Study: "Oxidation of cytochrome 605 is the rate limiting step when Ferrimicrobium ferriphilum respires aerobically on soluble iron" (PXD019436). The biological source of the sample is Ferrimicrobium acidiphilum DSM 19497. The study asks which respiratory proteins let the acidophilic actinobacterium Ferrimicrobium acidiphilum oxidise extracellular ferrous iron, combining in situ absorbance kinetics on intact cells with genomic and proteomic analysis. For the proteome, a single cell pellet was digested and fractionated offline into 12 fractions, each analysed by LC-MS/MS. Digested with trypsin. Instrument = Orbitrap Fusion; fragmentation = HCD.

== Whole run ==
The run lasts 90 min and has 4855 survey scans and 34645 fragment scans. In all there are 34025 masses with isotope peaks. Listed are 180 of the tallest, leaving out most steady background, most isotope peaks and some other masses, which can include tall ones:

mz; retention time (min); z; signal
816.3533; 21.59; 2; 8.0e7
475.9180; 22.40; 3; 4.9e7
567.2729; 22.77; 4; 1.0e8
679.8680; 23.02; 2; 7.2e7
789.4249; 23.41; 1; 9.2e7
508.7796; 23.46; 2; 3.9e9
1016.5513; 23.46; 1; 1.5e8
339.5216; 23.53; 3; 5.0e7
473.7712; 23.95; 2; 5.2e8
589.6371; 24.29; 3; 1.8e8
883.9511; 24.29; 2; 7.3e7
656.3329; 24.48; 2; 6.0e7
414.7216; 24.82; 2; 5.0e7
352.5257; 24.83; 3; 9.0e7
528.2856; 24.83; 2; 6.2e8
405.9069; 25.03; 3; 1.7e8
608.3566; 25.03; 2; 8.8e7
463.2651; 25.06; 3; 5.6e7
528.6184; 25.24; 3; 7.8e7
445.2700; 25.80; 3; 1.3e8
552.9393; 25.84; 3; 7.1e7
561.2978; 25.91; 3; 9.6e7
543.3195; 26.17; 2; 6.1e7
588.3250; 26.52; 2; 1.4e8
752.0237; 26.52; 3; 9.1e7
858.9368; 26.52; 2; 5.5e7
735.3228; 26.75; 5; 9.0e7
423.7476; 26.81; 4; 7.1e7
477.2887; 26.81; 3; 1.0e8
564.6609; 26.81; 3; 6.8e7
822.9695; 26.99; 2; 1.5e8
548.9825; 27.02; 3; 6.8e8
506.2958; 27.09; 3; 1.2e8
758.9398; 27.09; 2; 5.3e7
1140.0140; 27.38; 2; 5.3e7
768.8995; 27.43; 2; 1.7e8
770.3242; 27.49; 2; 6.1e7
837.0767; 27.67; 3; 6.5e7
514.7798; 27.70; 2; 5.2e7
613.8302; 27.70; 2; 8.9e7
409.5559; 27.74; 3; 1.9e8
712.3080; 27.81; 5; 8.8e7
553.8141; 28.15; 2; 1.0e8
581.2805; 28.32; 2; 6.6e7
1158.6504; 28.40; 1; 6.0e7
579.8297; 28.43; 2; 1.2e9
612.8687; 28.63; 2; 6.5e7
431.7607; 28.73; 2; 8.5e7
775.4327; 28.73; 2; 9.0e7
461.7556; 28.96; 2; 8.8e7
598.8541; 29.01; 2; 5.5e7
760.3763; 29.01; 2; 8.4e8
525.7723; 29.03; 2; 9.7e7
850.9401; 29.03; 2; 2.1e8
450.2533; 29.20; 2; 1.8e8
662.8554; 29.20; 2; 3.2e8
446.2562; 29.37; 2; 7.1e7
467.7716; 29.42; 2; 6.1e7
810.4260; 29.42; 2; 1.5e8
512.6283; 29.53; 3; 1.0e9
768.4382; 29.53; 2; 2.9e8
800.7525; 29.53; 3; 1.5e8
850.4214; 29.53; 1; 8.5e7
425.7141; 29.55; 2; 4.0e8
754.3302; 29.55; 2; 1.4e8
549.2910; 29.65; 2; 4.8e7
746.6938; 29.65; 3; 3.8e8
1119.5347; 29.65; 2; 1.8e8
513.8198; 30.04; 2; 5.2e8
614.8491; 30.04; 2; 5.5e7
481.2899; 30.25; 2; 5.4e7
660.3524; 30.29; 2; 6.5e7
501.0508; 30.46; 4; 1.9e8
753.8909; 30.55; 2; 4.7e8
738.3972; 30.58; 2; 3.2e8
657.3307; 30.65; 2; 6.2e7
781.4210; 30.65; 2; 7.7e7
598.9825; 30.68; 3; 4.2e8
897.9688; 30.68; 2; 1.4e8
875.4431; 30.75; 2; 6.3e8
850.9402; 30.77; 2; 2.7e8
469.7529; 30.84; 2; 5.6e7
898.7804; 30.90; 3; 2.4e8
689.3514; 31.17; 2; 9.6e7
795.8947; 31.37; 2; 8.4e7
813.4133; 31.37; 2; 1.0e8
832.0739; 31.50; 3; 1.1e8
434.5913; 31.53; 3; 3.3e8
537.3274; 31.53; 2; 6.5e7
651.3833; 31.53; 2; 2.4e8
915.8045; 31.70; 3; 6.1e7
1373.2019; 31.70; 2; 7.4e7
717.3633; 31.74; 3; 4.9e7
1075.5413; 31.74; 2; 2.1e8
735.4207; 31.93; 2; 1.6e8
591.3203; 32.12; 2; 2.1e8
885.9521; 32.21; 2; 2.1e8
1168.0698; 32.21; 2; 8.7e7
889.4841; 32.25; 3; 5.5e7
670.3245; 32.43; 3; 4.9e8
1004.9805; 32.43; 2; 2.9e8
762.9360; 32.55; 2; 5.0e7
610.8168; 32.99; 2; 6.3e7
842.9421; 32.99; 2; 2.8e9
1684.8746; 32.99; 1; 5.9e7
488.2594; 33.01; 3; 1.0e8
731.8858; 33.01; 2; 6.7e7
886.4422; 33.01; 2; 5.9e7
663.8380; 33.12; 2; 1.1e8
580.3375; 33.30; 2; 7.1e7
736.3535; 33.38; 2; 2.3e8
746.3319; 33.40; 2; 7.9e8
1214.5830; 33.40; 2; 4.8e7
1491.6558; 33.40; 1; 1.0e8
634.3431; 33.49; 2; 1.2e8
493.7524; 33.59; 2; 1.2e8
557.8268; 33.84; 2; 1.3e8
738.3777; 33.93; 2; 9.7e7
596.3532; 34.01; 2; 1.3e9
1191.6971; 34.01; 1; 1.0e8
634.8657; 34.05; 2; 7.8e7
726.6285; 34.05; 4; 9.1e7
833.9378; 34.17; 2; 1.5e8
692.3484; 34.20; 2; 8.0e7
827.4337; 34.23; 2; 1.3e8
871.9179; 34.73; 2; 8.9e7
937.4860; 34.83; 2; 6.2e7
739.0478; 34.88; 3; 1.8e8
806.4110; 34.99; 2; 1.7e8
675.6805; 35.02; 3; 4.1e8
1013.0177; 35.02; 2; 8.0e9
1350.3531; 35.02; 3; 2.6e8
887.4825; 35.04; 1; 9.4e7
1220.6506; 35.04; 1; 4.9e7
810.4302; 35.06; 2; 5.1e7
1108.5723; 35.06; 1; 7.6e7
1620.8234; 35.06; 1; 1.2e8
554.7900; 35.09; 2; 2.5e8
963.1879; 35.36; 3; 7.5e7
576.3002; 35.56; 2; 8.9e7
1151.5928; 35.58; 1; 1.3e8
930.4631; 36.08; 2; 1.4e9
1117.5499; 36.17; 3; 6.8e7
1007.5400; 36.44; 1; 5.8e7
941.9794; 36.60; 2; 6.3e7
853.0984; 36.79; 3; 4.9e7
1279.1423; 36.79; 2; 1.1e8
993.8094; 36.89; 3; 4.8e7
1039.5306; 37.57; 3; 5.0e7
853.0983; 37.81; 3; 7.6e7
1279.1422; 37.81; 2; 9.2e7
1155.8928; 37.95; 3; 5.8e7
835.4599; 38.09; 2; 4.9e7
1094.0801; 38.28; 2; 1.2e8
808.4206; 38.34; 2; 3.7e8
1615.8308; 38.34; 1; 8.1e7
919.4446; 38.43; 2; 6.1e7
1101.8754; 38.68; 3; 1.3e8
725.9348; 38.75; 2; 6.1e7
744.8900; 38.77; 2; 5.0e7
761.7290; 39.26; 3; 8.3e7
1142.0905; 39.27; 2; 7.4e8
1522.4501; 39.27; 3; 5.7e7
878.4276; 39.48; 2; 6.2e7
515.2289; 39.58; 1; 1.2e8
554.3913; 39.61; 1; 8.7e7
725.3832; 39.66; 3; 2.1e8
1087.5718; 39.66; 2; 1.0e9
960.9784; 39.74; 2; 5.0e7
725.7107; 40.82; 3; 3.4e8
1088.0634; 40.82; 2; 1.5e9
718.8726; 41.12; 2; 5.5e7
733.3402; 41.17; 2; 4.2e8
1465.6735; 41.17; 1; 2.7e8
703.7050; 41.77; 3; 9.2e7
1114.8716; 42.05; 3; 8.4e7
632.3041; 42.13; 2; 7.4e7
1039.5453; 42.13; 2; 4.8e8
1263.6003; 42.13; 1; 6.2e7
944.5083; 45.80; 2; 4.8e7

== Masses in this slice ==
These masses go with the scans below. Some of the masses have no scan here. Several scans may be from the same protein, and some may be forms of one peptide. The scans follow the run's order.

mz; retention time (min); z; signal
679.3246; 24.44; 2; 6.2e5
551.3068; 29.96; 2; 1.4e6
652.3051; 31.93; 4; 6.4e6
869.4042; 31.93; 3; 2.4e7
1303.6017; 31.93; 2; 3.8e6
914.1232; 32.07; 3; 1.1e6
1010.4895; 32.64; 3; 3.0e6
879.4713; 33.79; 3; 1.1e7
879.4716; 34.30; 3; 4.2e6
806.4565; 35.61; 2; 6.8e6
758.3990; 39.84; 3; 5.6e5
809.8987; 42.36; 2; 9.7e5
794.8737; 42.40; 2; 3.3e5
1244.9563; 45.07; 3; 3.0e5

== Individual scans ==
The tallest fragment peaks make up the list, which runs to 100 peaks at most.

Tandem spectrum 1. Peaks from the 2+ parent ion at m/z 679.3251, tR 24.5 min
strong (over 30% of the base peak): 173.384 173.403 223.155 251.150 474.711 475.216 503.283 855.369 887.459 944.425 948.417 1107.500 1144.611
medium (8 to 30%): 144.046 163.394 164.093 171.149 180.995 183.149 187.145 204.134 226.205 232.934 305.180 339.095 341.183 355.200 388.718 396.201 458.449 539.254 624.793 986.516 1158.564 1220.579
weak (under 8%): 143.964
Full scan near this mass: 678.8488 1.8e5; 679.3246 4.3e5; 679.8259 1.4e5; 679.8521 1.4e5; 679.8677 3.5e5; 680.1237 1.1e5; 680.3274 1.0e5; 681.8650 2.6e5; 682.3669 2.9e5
Proposed peptides:
* HLYYYDPTTGK (99%)
Annotated peaks: 204.134 (y2), 223.155 (a2), 251.150 (b2), 305.180 (y3), 396.201 (b3-18), 503.283 (y5), 855.369 (b6), 944.425 (y8), 1107.500 (y9), 1220.579 (y10)

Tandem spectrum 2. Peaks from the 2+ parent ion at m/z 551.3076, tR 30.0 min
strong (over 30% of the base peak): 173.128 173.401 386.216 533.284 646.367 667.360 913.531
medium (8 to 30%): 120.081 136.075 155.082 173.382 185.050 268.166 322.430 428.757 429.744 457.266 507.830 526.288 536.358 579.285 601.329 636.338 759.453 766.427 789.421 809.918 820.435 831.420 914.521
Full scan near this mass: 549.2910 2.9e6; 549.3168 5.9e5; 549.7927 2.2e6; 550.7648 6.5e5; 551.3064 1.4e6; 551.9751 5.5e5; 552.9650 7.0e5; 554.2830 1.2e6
Proposed peptides:
* STGPLLFPNR (99%)
Annotated peaks: 120.081 (imm F), 268.166 (int GPL), 386.216 (y3), 428.757 (y7(2+)), 457.266 (y8(2+)), 533.284 (y4), 646.367 (y5), 759.453 (y6), 913.531 (y8)

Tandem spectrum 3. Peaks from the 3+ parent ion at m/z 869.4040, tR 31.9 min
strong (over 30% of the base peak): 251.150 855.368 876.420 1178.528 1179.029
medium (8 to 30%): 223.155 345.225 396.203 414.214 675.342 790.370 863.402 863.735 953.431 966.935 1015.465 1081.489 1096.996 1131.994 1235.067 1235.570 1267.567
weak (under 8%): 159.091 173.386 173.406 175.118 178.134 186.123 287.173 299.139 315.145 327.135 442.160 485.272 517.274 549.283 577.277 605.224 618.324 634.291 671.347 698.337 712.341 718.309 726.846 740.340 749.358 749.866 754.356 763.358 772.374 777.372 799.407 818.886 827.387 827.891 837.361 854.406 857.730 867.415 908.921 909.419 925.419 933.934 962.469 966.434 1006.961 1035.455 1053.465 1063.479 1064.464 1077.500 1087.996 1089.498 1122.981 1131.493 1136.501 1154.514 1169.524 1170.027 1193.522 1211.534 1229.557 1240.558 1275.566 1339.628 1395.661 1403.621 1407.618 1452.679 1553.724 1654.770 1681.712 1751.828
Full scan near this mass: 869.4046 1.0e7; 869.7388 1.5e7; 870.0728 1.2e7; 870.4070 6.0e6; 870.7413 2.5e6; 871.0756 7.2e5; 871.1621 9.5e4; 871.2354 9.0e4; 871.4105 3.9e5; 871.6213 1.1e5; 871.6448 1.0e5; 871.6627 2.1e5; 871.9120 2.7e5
Against scan 1, this peptide measures about 1248.55 Da heavier. The peaks in common include that scan's b2 and b6. Moved by the same mass: scan 1's y2 to 1452.679 (y13 here), y3 to 1553.724 (y14 here), y5 to 1751.828 (y16 here).
Proposed peptides:
* HLYYYDPTTGKWQYDGTGDLGR (99%)
Annotated peaks: 159.091 (imm W), 175.118 (y1), 186.123 (int GK), 223.155 (a2), 251.150 (b2), 287.173 (int TGK), 299.139 (int YY-28), 315.145 (int WQ), 327.135 (int YY), 345.225 (y3), 396.203 (b3-18), 414.214 (b3), 442.160 (int YYD), 485.272 (int PTTGK), 517.274 (y5), 549.283 (a4), 577.277 (b4), 605.224 (int YYYD), 618.324 (y6), 634.291 (y11(2+)), 671.347 (int PTTGKW), 675.342 (y7), 698.337 (y12(2+)), 712.341 (a5), 726.846 (y13(2+)), 740.340 (b5), 754.356 (b12-18(2+)), 763.358 (b12(2+)), 777.372 (y14(2+)), 790.370 (y8), 827.387 (b13(2+)), 827.891 (y15(2+)), 837.361 (b6-18), 855.368 (b6), 863.402 (parent-18(3+)), 863.735 (parent-17(3+)), 867.415 (y16-18(2+)), 876.420 (y16(2+)), 908.921 (b14(2+)), 909.419 (b14(2+)+i), 925.419 (y17-17(2+)), 933.934 (y17(2+)), 953.431 (y9), 966.434 (b15(2+)), 966.935 (b15(2+)+i), 1006.961 (y18-17(2+)), 1015.465 (y18(2+)), 1035.455 (b8-18), 1053.465 (b8), 1063.479 (y10-18), 1064.464 (y10-17), 1081.489 (y10), 1087.996 (y19-18(2+)), 1096.996 (y19(2+)), 1122.981 (b19-17(2+)), 1131.493 (b19(2+)), 1131.994 (b19(2+)+i), 1136.501 (b9-18), 1154.514 (b9), 1169.524 (y20-18(2+)), 1170.027 (y20-17(2+)), 1178.528 (y20(2+)), 1179.029 (b20-18(2+)), 1193.522 (b10-18), 1211.534 (b10), 1235.067 (y21(2+)), 1235.570 (y21(2+)+i), 1267.567 (y11), 1339.628 (b11), 1395.661 (y12), 1452.679 (y13), 1553.724 (y14), 1654.770 (y15), 1751.828 (y16)

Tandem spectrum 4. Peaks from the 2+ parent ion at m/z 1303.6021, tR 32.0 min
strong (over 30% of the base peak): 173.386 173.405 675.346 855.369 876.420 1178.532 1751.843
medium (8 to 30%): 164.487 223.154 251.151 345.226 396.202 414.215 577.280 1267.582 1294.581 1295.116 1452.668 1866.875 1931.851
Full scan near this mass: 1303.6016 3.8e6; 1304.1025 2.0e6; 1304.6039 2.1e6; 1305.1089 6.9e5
Same neutral mass as scan 3, in a different charge state and at about the same time. Recurring here: that scan's b6, y3, y7, y11, y13, y16, y16(2+) and y20(2+).
Proposed peptides:
* HLYYYDPTTGKWQYDGTGDLGR (90%)
Annotated peaks: 223.154 (a2), 251.151 (b2), 345.226 (y3), 396.202 (b3-18), 414.215 (b3), 577.280 (b4), 675.346 (y7), 855.369 (b6), 876.420 (y16(2+)), 1178.532 (y20(2+)), 1267.582 (y11), 1294.581 (parent-18(2+)), 1452.668 (y13), 1751.843 (y16), 1866.875 (y17), 1931.851 (b15)

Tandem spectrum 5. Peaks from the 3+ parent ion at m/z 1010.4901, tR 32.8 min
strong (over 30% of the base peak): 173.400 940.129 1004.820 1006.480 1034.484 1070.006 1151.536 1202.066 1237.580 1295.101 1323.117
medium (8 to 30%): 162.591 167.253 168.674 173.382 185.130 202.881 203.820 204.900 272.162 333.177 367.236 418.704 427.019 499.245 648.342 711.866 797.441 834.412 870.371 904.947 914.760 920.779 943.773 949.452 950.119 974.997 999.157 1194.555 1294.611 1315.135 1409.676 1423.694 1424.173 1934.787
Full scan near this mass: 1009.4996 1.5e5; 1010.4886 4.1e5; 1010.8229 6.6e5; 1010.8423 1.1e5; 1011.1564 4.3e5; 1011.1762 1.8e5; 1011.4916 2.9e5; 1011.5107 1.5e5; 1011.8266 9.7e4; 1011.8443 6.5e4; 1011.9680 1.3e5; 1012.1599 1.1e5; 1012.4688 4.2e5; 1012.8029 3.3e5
Proposed peptides:
* IASIGNATYAGSDSEAVVSYRPGDLAMGEK (90%)
Annotated peaks: 185.130 (b2), 272.162 (b3), 333.177 (y3), 367.236 (b4-18), 648.342 (y6), 711.866 (y13(2+)), 904.947 (y17(2+)), 1004.820 (parent-17(3+)), 1034.484 (y20(2+)), 1070.006 (y21(2+)), 1151.536 (y22(2+)), 1202.066 (y23(2+)), 1237.580 (y24(2+)), 1294.611 (y25(2+)), 1323.117 (y26(2+))

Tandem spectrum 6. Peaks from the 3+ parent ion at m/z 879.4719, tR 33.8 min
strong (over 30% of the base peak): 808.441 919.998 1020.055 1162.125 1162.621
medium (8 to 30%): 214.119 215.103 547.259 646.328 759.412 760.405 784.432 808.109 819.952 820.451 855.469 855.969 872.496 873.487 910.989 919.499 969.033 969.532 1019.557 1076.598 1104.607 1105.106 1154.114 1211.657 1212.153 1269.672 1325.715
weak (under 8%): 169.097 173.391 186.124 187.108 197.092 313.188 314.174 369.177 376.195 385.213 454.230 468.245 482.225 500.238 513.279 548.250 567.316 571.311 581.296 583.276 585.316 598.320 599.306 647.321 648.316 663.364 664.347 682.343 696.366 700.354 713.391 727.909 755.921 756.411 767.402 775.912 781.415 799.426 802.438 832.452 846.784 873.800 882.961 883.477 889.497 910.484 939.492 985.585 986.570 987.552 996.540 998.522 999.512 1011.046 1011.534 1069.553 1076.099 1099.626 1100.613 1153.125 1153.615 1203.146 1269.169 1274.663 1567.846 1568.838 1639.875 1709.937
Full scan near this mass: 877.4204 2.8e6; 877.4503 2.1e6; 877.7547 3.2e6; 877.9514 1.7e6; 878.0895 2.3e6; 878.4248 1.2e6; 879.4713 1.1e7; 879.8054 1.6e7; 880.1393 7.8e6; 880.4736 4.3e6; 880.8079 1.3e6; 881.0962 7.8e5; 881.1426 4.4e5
Proposed peptides:
* VN[Deamidated]VN[Deamidated]GLTVQAAGGKPENILLVGNNSR (85%)
Annotated peaks: 186.124 (int GK), 187.108 (a2), 197.092 (b2-18), 215.103 (b2), 314.174 (b3), 376.195 (y3), 454.230 (int PENI), 547.259 (y5), 567.316 (int PENIL), 571.311 (a6), 581.296 (b6-18), 599.306 (b6), 646.328 (y6), 663.364 (y12(2+)), 682.343 (b7-18), 696.366 (b15-17(2+)), 700.354 (b7), 755.921 (y14(2+)), 759.412 (y7), 775.912 (y15-17(2+)), 781.415 (b8-18), 784.432 (y15(2+)), 799.426 (b8), 808.109 (y24(3+)), 808.441 (y24(3+)+i), 819.952 (y16(2+)), 820.451 (y16(2+)+i), 855.469 (y17(2+)), 855.969 (y17(2+)+i), 872.496 (y8), 873.800 (parent-17(3+)), 882.961 (b18(2+)), 910.989 (y18-17(2+)), 919.499 (y18(2+)), 919.998 (y18(2+)+i), 969.033 (y19(2+)), 969.532 (y19(2+)+i), 985.585 (y9), 998.522 (b10), 1011.046 (y20-17(2+)), 1019.557 (y20(2+)), 1020.055 (y20(2+)+i), 1069.553 (b11), 1076.099 (y21(2+)), 1076.598 (y21(2+)+i), 1099.626 (y10), 1104.607 (y22(2+)), 1105.106 (y22(2+)+i), 1153.125 (y23-18(2+)), 1153.615 (y23-17(2+)), 1154.114 (y23-17(2+)+i), 1162.125 (y23(2+)), 1162.621 (y23(2+)+i), 1203.146 (y24-17(2+)), 1211.657 (y24(2+)), 1212.153 (y24(2+)+i), 1269.169 (y25(2+)), 1269.672 (y25(2+)+i), 1325.715 (y12), 1567.846 (y15), 1568.838 (y15+i), 1709.937 (y17)

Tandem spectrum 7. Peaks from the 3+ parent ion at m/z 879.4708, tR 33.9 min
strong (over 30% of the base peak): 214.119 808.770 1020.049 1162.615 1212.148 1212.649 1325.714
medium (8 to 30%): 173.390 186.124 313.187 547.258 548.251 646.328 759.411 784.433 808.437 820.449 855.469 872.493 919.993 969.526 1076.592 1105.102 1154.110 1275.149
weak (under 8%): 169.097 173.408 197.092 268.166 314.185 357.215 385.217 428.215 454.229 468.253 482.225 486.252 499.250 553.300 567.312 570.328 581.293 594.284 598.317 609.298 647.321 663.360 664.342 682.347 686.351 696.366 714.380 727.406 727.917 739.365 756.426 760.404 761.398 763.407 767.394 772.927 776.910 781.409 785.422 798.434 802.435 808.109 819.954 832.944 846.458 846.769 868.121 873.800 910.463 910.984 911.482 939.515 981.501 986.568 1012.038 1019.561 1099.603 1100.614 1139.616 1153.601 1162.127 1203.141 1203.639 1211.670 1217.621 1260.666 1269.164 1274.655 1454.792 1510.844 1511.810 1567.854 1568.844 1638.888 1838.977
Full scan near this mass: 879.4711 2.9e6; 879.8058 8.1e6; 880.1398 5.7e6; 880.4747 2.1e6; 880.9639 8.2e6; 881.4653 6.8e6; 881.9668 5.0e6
Same precursor as scan 6 and at about the same time. A modification may sit on another residue here, which would move the fragments between the two sites. Recurring here: scan 6's y8, y12, y12(2+), y15, y15(2+), y16(2+), y17(2+) and y25(2+).
Proposed peptides:
* VNVN[Deamidated]GLTVQ[Deamidated]AAGGKPENILLVGNNSR (99%)
Annotated peaks: 186.124 (a2), 197.092 (b2-17), 214.119 (b2), 313.187 (b3), 314.185 (int AGGK), 428.215 (b4), 454.229 (int PENI), 547.258 (y5), 567.312 (int PENIL), 570.328 (a6), 581.293 (b6-17), 598.317 (b6), 646.328 (y6), 663.360 (y12(2+)), 682.347 (b7-17), 696.366 (b15-17(2+)), 727.406 (y13(2+)), 759.411 (y7), 781.409 (b8-17), 784.433 (y15(2+)), 798.434 (b8), 808.437 (y24(3+)), 808.770 (y24(3+)+i), 819.954 (y16(2+)), 820.449 (y16(2+)+i), 846.458 (y17-18(2+)), 855.469 (y17(2+)), 872.493 (y8), 873.800 (parent-17(3+)), 910.984 (y18-18(2+)), 911.482 (y18-17(2+)), 919.993 (y18(2+)), 969.526 (y19(2+)), 1020.049 (y20(2+)), 1076.592 (y21(2+)), 1105.102 (y22(2+)), 1153.601 (y23-18(2+)), 1154.110 (y23-17(2+)), 1162.615 (y23(2+)), 1203.141 (y24-18(2+)), 1203.639 (y24-17(2+)), 1212.148 (y24(2+)), 1212.649 (y24(2+)+i), 1260.666 (y25-17(2+)), 1269.164 (y25(2+)), 1325.714 (y12), 1510.844 (y14), 1567.854 (y15), 1638.888 (y16), 1838.977 (y18)

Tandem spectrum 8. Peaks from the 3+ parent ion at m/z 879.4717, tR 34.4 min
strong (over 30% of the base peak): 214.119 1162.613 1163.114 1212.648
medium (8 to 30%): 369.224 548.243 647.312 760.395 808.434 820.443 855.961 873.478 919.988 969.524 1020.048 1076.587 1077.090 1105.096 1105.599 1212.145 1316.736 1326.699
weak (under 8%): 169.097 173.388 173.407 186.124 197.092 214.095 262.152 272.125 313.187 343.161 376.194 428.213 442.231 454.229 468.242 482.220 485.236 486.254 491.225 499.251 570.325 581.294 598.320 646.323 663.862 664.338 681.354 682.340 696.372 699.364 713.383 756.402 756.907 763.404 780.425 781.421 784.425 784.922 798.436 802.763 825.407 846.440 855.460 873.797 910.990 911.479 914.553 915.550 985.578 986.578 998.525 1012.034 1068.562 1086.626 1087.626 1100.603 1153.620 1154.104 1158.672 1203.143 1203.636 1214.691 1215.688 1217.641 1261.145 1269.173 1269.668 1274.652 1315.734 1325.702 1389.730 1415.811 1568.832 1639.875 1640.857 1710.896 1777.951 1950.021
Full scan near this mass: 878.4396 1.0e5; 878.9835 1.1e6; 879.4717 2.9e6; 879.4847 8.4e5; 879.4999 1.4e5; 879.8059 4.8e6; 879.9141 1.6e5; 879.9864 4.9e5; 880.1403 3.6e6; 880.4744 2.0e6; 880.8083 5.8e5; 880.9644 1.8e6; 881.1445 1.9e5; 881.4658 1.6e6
Same precursor as scan 7 and at about the same time. A modification may sit on another residue here, which would move the fragments between the two sites. Recurring here: that scan's y19(2+), y20(2+), y21(2+), y22(2+), y23(2+), y24(2+), y24(3+) and y25(2+).
Proposed peptides:
* VNVN[Deamidated]GLTVQAAGGKPENILLVGN[Deamidated]NSR (95%)
Annotated peaks: 186.124 (a2), 197.092 (b2-17), 214.119 (b2), 262.152 (y2), 272.125 (int VN[Deamidated]G), 313.187 (b3), 376.194 (y3), 428.213 (b4), 454.229 (int PENI), 485.236 (b5), 491.225 (y4), 548.243 (y5), 570.325 (a6), 581.294 (b6-17), 598.320 (b6), 647.312 (y6), 681.354 (b7-18), 682.340 (b7-17), 699.364 (b7), 760.395 (y7), 780.425 (b8-18), 784.922 (y15(2+)), 798.436 (b8), 808.434 (y24(3+)), 820.443 (y16(2+)), 855.460 (y8-18), 855.961 (y17(2+)), 873.478 (y8), 873.797 (parent-17(3+)), 910.990 (y18-18(2+)), 911.479 (y18-17(2+)), 919.988 (y18(2+)), 969.524 (y19(2+)), 1020.048 (y20(2+)), 1068.562 (b11), 1076.587 (y21(2+)), 1077.090 (y21(2+)+i), 1100.603 (y10), 1105.096 (y22(2+)), 1105.599 (y22(2+)+i), 1153.620 (y23-18(2+)), 1154.104 (y23-17(2+)), 1162.613 (y23(2+)), 1163.114 (y23(2+)+i), 1203.143 (y24-18(2+)), 1203.636 (y24-17(2+)), 1212.145 (y24(2+)), 1212.648 (y24(2+)+i), 1269.173 (y25(2+)), 1269.668 (y25(2+)+i), 1326.699 (y12), 1568.832 (y15), 1639.875 (y16), 1710.896 (y17)

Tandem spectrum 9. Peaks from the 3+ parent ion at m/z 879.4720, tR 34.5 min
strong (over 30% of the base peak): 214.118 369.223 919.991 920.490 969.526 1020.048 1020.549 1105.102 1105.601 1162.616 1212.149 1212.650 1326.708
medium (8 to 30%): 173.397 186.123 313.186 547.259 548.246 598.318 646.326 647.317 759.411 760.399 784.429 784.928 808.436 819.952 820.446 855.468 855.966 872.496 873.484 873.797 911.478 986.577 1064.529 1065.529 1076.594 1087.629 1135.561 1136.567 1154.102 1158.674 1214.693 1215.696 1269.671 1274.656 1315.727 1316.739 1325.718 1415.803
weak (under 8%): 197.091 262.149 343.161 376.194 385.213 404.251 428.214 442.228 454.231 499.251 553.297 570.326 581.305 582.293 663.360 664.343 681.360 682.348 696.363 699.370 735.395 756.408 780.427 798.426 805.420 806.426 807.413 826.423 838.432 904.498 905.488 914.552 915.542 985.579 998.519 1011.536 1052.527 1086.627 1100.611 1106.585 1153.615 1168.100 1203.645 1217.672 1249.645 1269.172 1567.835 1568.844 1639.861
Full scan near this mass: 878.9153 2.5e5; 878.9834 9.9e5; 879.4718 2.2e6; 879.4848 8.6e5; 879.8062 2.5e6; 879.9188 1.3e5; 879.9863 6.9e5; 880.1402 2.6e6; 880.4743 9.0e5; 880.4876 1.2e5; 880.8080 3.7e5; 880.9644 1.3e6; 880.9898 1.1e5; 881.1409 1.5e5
Same precursor as scan 6. A modification may sit on another residue here, which would move the fragments between the two sites. Recurring here: scan 6's y3, y5, y6, y7, y8, y9 and y25(2+).
Proposed peptides:
* VNVN[Deamidated]GLTVQAAGGKPEN[Deamidated]ILLVGNNSR (90%)
* VNVN[Deamidated]GLTVQ[Deamidated]AAGGKPENILLVGNNSR (5%)
The peaks do not settle the modification site.
Annotated peaks for the first candidate: 186.123 (a2), 197.091 (b2-17), 214.118 (b2), 262.149 (y2), 313.186 (b3), 376.194 (y3), 428.214 (b4), 547.259 (y5), 570.326 (a6), 598.318 (b6), 646.326 (y6), 681.360 (b7-18), 682.348 (b7-17), 699.370 (b7), 756.408 (y14(2+)), 759.411 (y7), 760.399 (b16-17(2+)), 780.427 (b8-18), 784.928 (y15(2+)), 798.426 (b8), 808.436 (y24(3+)), 820.446 (y16(2+)), 826.423 (b17(2+)), 855.468 (y8-17), 855.966 (y17(2+)), 872.496 (y8), 873.484 (parent-18(3+)), 873.797 (parent-17(3+)), 911.478 (y18-17(2+)), 919.991 (y18(2+)), 920.490 (y18(2+)+i), 969.526 (y19(2+)), 985.579 (y9), 1011.536 (y20-17(2+)), 1020.048 (y20(2+)), 1020.549 (y20(2+)+i), 1076.594 (y21(2+)), 1100.611 (y10), 1105.102 (y22(2+)), 1105.601 (y22(2+)+i), 1153.615 (y23-18(2+)), 1154.102 (y23-17(2+)), 1162.616 (y23(2+)), 1203.645 (y24-17(2+)), 1212.149 (y24(2+)), 1212.650 (y24(2+)+i), 1269.172 (y25(2+)), 1269.671 (y25(2+)+i), 1326.708 (y12), 1568.844 (y15), 1639.861 (y16)

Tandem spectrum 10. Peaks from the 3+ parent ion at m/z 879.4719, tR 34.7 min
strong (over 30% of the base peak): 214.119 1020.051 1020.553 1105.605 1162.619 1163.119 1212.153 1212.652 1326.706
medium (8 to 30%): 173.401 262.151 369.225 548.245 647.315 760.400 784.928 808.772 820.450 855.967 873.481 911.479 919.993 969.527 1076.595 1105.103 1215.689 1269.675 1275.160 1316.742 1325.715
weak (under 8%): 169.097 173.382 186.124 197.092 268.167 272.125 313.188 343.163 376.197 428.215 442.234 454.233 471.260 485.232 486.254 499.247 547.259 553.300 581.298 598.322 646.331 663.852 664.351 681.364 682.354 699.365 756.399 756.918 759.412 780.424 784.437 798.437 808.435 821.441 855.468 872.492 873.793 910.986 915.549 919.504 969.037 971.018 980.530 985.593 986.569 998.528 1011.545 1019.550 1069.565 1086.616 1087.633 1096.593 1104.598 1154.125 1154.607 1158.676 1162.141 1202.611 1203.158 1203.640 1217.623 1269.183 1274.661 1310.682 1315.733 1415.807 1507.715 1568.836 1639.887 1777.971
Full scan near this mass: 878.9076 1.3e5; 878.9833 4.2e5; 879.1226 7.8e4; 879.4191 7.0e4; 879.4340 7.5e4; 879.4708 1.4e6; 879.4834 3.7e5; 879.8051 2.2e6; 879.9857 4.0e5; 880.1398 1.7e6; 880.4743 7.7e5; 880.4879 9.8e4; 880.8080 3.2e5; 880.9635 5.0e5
Same precursor as scan 9 and at about the same time. A modification may sit on another residue here, which would move the fragments between the two sites. The peaks in common include scan 9's y19(2+), y20(2+), y21(2+), y22(2+), y23(2+), y24(2+), y24(3+) and y25(2+).
Proposed peptides:
* VNVN[Deamidated]GLTVQAAGGKPENILLVGN[Deamidated]NSR (75%)
* VNVN[Deamidated]GLTVQAAGGKPENILLVGNN[Deamidated]SR (20%)
The peaks do not settle the modification site.
Annotated peaks for the first candidate: 186.124 (a2), 197.092 (b2-17), 214.119 (b2), 262.151 (y2), 272.125 (int VN[Deamidated]G), 313.188 (b3), 376.197 (y3), 428.215 (b4), 454.233 (int PENI), 485.232 (b5), 548.245 (y5), 581.298 (b6-17), 598.322 (b6), 647.315 (y6), 663.852 (y12(2+)), 664.351 (y12(2+)+i), 681.364 (b7-18), 699.365 (b7), 760.400 (y7), 780.424 (b8-18), 784.928 (y15(2+)), 798.437 (b8), 808.435 (y24(3+)), 808.772 (y24(3+)+i), 820.450 (y16(2+)), 855.468 (y8-18), 855.967 (y17(2+)), 873.481 (y8), 873.793 (parent-17(3+)), 910.986 (y18-18(2+)), 911.479 (y18-17(2+)), 919.993 (y18(2+)), 969.527 (y19(2+)), 986.569 (y9), 1011.545 (y20-17(2+)), 1020.051 (y20(2+)), 1020.553 (y20(2+)+i), 1076.595 (y21(2+)), 1096.593 (y22-17(2+)), 1105.103 (y22(2+)), 1105.605 (y22(2+)+i), 1162.619 (y23(2+)), 1163.119 (y23(2+)+i), 1203.158 (y24-18(2+)), 1203.640 (y24-17(2+)), 1212.153 (y24(2+)), 1212.652 (y24(2+)+i), 1269.183 (y25(2+)), 1326.706 (y12), 1568.836 (y15), 1639.887 (y16)

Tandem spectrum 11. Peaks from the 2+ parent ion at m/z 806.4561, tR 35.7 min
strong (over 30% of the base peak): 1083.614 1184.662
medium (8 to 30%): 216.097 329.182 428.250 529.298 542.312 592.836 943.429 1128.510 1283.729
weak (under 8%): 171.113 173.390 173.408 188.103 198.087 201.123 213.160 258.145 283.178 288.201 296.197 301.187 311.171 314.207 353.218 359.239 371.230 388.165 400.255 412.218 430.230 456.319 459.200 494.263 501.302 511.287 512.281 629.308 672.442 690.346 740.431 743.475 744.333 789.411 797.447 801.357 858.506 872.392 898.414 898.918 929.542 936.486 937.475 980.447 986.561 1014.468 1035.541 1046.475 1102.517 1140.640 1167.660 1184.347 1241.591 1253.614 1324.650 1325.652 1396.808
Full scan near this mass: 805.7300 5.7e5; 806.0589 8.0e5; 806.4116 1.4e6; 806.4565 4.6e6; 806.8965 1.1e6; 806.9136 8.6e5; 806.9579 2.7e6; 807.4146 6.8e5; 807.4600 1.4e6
Proposed peptides:
* NTLVTPGADASLLAIR (99%)
Annotated peaks: 188.103 (a2), 198.087 (b2-18), 201.123 (int VT), 213.160 (int LV), 216.097 (b2), 288.201 (y2), 296.197 (int TLV-18), 301.187 (a3), 311.171 (b3-18), 314.207 (int TLV), 329.182 (b3), 359.239 (y3), 400.255 (a4), 428.250 (b4), 501.302 (a5), 511.287 (b5-18), 529.298 (b5), 542.312 (y11(2+)), 592.836 (y12(2+)), 672.442 (y6), 740.431 (y15-18(2+)), 743.475 (y7), 797.447 (parent-18(2+)), 858.506 (y8), 929.542 (y9), 986.561 (y10), 1083.614 (y11), 1184.662 (y12), 1283.729 (y13), 1396.808 (y14)

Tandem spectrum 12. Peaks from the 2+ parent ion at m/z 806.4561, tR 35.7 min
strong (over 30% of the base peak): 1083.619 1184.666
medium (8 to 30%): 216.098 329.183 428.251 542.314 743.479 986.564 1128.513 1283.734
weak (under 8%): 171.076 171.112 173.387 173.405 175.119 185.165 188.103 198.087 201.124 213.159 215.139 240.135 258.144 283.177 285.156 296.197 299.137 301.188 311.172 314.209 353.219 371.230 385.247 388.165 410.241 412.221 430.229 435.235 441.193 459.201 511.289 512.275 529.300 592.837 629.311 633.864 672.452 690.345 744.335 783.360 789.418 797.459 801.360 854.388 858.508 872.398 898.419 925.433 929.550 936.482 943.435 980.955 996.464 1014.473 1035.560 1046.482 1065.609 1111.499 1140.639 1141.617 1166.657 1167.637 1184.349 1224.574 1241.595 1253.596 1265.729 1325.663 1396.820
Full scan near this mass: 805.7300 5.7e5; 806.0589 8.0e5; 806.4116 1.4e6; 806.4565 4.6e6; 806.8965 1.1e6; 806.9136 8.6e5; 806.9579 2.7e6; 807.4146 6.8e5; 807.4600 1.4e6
Same precursor as scan 11 and at about the same time. The peaks in common include scan 11's y9, y10, y11, y11(2+), y12, y12(2+), y13 and y14.
Proposed peptides:
* NTLVTPGADASLLAIR (99%)
Annotated peaks: 175.119 (y1), 185.165 (int LV-28), 188.103 (a2), 198.087 (b2-18), 201.124 (int VT), 213.159 (int LV), 215.139 (int TL), 216.098 (b2), 296.197 (int TLV-18), 301.188 (a3), 311.172 (b3-18), 314.209 (int TLV), 329.183 (b3), 385.247 (int ASLL), 410.241 (b4-18), 428.251 (b4), 511.289 (b5-18), 512.275 (b5-17), 529.300 (b5), 542.314 (y11(2+)), 592.837 (y12(2+)), 633.864 (y13-17(2+)), 743.479 (y7), 797.459 (parent-18(2+)), 858.508 (y8), 929.550 (y9), 986.564 (y10), 1065.609 (y11-18), 1083.619 (y11), 1166.657 (y12-18), 1167.637 (y12-17), 1184.666 (y12), 1265.729 (y13-18), 1283.734 (y13), 1396.820 (y14)

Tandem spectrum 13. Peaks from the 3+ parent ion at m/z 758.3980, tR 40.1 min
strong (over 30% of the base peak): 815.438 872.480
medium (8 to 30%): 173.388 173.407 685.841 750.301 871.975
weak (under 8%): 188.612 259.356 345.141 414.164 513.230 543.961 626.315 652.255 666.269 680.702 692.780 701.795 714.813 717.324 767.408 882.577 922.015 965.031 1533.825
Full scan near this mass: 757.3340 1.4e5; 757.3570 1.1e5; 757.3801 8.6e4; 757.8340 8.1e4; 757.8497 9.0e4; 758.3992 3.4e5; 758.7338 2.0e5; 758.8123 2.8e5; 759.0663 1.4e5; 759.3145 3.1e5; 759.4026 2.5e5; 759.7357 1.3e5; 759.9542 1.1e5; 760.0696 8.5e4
Proposed peptides:
* TDQSVLPPDDWHPIALEVLK (60%)
Annotated peaks: 345.141 (b3), 414.164 (b4-18), 513.230 (b5-18), 626.315 (b6-18), 815.438 (y14(2+)), 871.975 (y15(2+)), 872.480 (y15(2+)+i), 882.577 (y8), 965.031 (y17(2+))

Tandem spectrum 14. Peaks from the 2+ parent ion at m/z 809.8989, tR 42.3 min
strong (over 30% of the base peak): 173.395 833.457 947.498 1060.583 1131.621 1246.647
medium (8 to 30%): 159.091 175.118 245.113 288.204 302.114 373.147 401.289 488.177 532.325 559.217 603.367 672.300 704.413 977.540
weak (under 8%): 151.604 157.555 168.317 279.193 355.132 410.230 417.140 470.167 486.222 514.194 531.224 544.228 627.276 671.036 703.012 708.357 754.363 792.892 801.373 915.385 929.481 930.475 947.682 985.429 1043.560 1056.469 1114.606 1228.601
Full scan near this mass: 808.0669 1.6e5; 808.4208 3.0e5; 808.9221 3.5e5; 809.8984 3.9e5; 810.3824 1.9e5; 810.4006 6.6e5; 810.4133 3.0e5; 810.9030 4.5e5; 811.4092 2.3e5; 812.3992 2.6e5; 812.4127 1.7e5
Proposed peptides:
* ADWDALNETAMLLR (99%)
Annotated peaks: 159.091 (imm W), 175.118 (y1), 288.204 (y2), 302.114 (int DW), 373.147 (b3), 401.289 (y3), 417.140 (int DWD), 470.167 (b4-18), 488.177 (b4), 531.224 (a5), 532.325 (y4), 559.217 (b5), 603.367 (y5), 672.300 (b6), 704.413 (y6), 708.357 (y12-17(2+)), 833.457 (y7), 915.385 (b8), 929.481 (y8-18), 930.475 (y8-17), 947.498 (y8), 1043.560 (y9-17), 1060.583 (y9), 1131.621 (y10), 1246.647 (y11)

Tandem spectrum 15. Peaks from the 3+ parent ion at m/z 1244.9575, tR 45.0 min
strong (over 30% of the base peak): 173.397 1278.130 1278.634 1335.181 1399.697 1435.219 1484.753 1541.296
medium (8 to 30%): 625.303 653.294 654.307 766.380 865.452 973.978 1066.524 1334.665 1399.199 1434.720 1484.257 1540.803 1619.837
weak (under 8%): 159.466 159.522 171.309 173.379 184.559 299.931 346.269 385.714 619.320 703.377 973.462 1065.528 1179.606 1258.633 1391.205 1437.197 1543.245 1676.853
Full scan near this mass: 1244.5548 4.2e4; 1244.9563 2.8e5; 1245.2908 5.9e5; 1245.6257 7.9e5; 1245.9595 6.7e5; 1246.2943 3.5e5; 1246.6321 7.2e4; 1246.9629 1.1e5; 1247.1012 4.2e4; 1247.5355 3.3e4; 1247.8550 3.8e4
Proposed peptides:
* AYFDGVLVAEIPAAALADEAPLYDRPQQEPAEFR (90%)
Annotated peaks: 619.320 (y5), 625.303 (a6), 653.294 (b6), 766.380 (b7), 865.452 (b8), 973.462 (y16(2+)), 1065.528 (b10), 1066.524 (y18(2+)), 1278.130 (y23(2+)), 1278.634 (y23(2+)+i), 1334.665 (y24(2+)), 1399.199 (y25(2+)), 1434.720 (y26(2+)), 1435.219 (y26(2+)+i), 1484.257 (y27(2+)), 1484.753 (b28-17(2+)), 1540.803 (y28(2+))

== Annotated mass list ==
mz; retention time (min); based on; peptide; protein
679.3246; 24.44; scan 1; HLYYYDPTTGK; yvhJ
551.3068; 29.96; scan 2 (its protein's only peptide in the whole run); STGPLLFPNR; Glycosyl transferases group 1 (A0A0D8FX07) (rests on one peptide)
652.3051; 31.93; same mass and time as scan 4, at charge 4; HLYYYDPTTGKWQYDGTGDLGR; yvhJ
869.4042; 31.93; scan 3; HLYYYDPTTGKWQYDGTGDLGR; yvhJ
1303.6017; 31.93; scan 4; HLYYYDPTTGKWQYDGTGDLGR; yvhJ
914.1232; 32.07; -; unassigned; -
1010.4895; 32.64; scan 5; IASIGNATYAGSDSEAVVSYRPGDLAMGEK; yvhJ
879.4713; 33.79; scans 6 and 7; VNVN[Deamidated]GLTVQ[Deamidated]AAGGKPENILLVGNNSR; yvhJ
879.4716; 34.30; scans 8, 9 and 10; VNVN[Deamidated]GLTVQAAGGKPENILLVGN[Deamidated]NSR; yvhJ
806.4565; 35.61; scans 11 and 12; NTLVTPGADASLLAIR; purL
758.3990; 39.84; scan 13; TDQSVLPPDDWHPIALEVLK (uncertain); purL, if the peptide is right
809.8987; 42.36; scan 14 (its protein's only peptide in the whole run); ADWDALNETAMLLR; relJ (rests on one peptide)
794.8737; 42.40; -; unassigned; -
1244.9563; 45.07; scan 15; AYFDGVLVAEIPAAALADEAPLYDRPQQEPAEFR; purL

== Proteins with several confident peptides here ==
- Scans 1, 3, 4, 5, 6, 7, 8, 9 and 10: 4 peptides of Putative transcriptional regulator YvhJ (yvhJ, A0A0D8FXJ1). These scans cover residues 53-78, 236-257 and 408-437 of its 530 residues.
- Scans 11, 12 and 15: 2 peptides of Phosphoribosylformylglycinamidine synthase subunit PurL (purL, A0A0D8FVE9). These scans cover residues 357-390 and 432-447 of its 724 residues. Scan 13 may belong here too.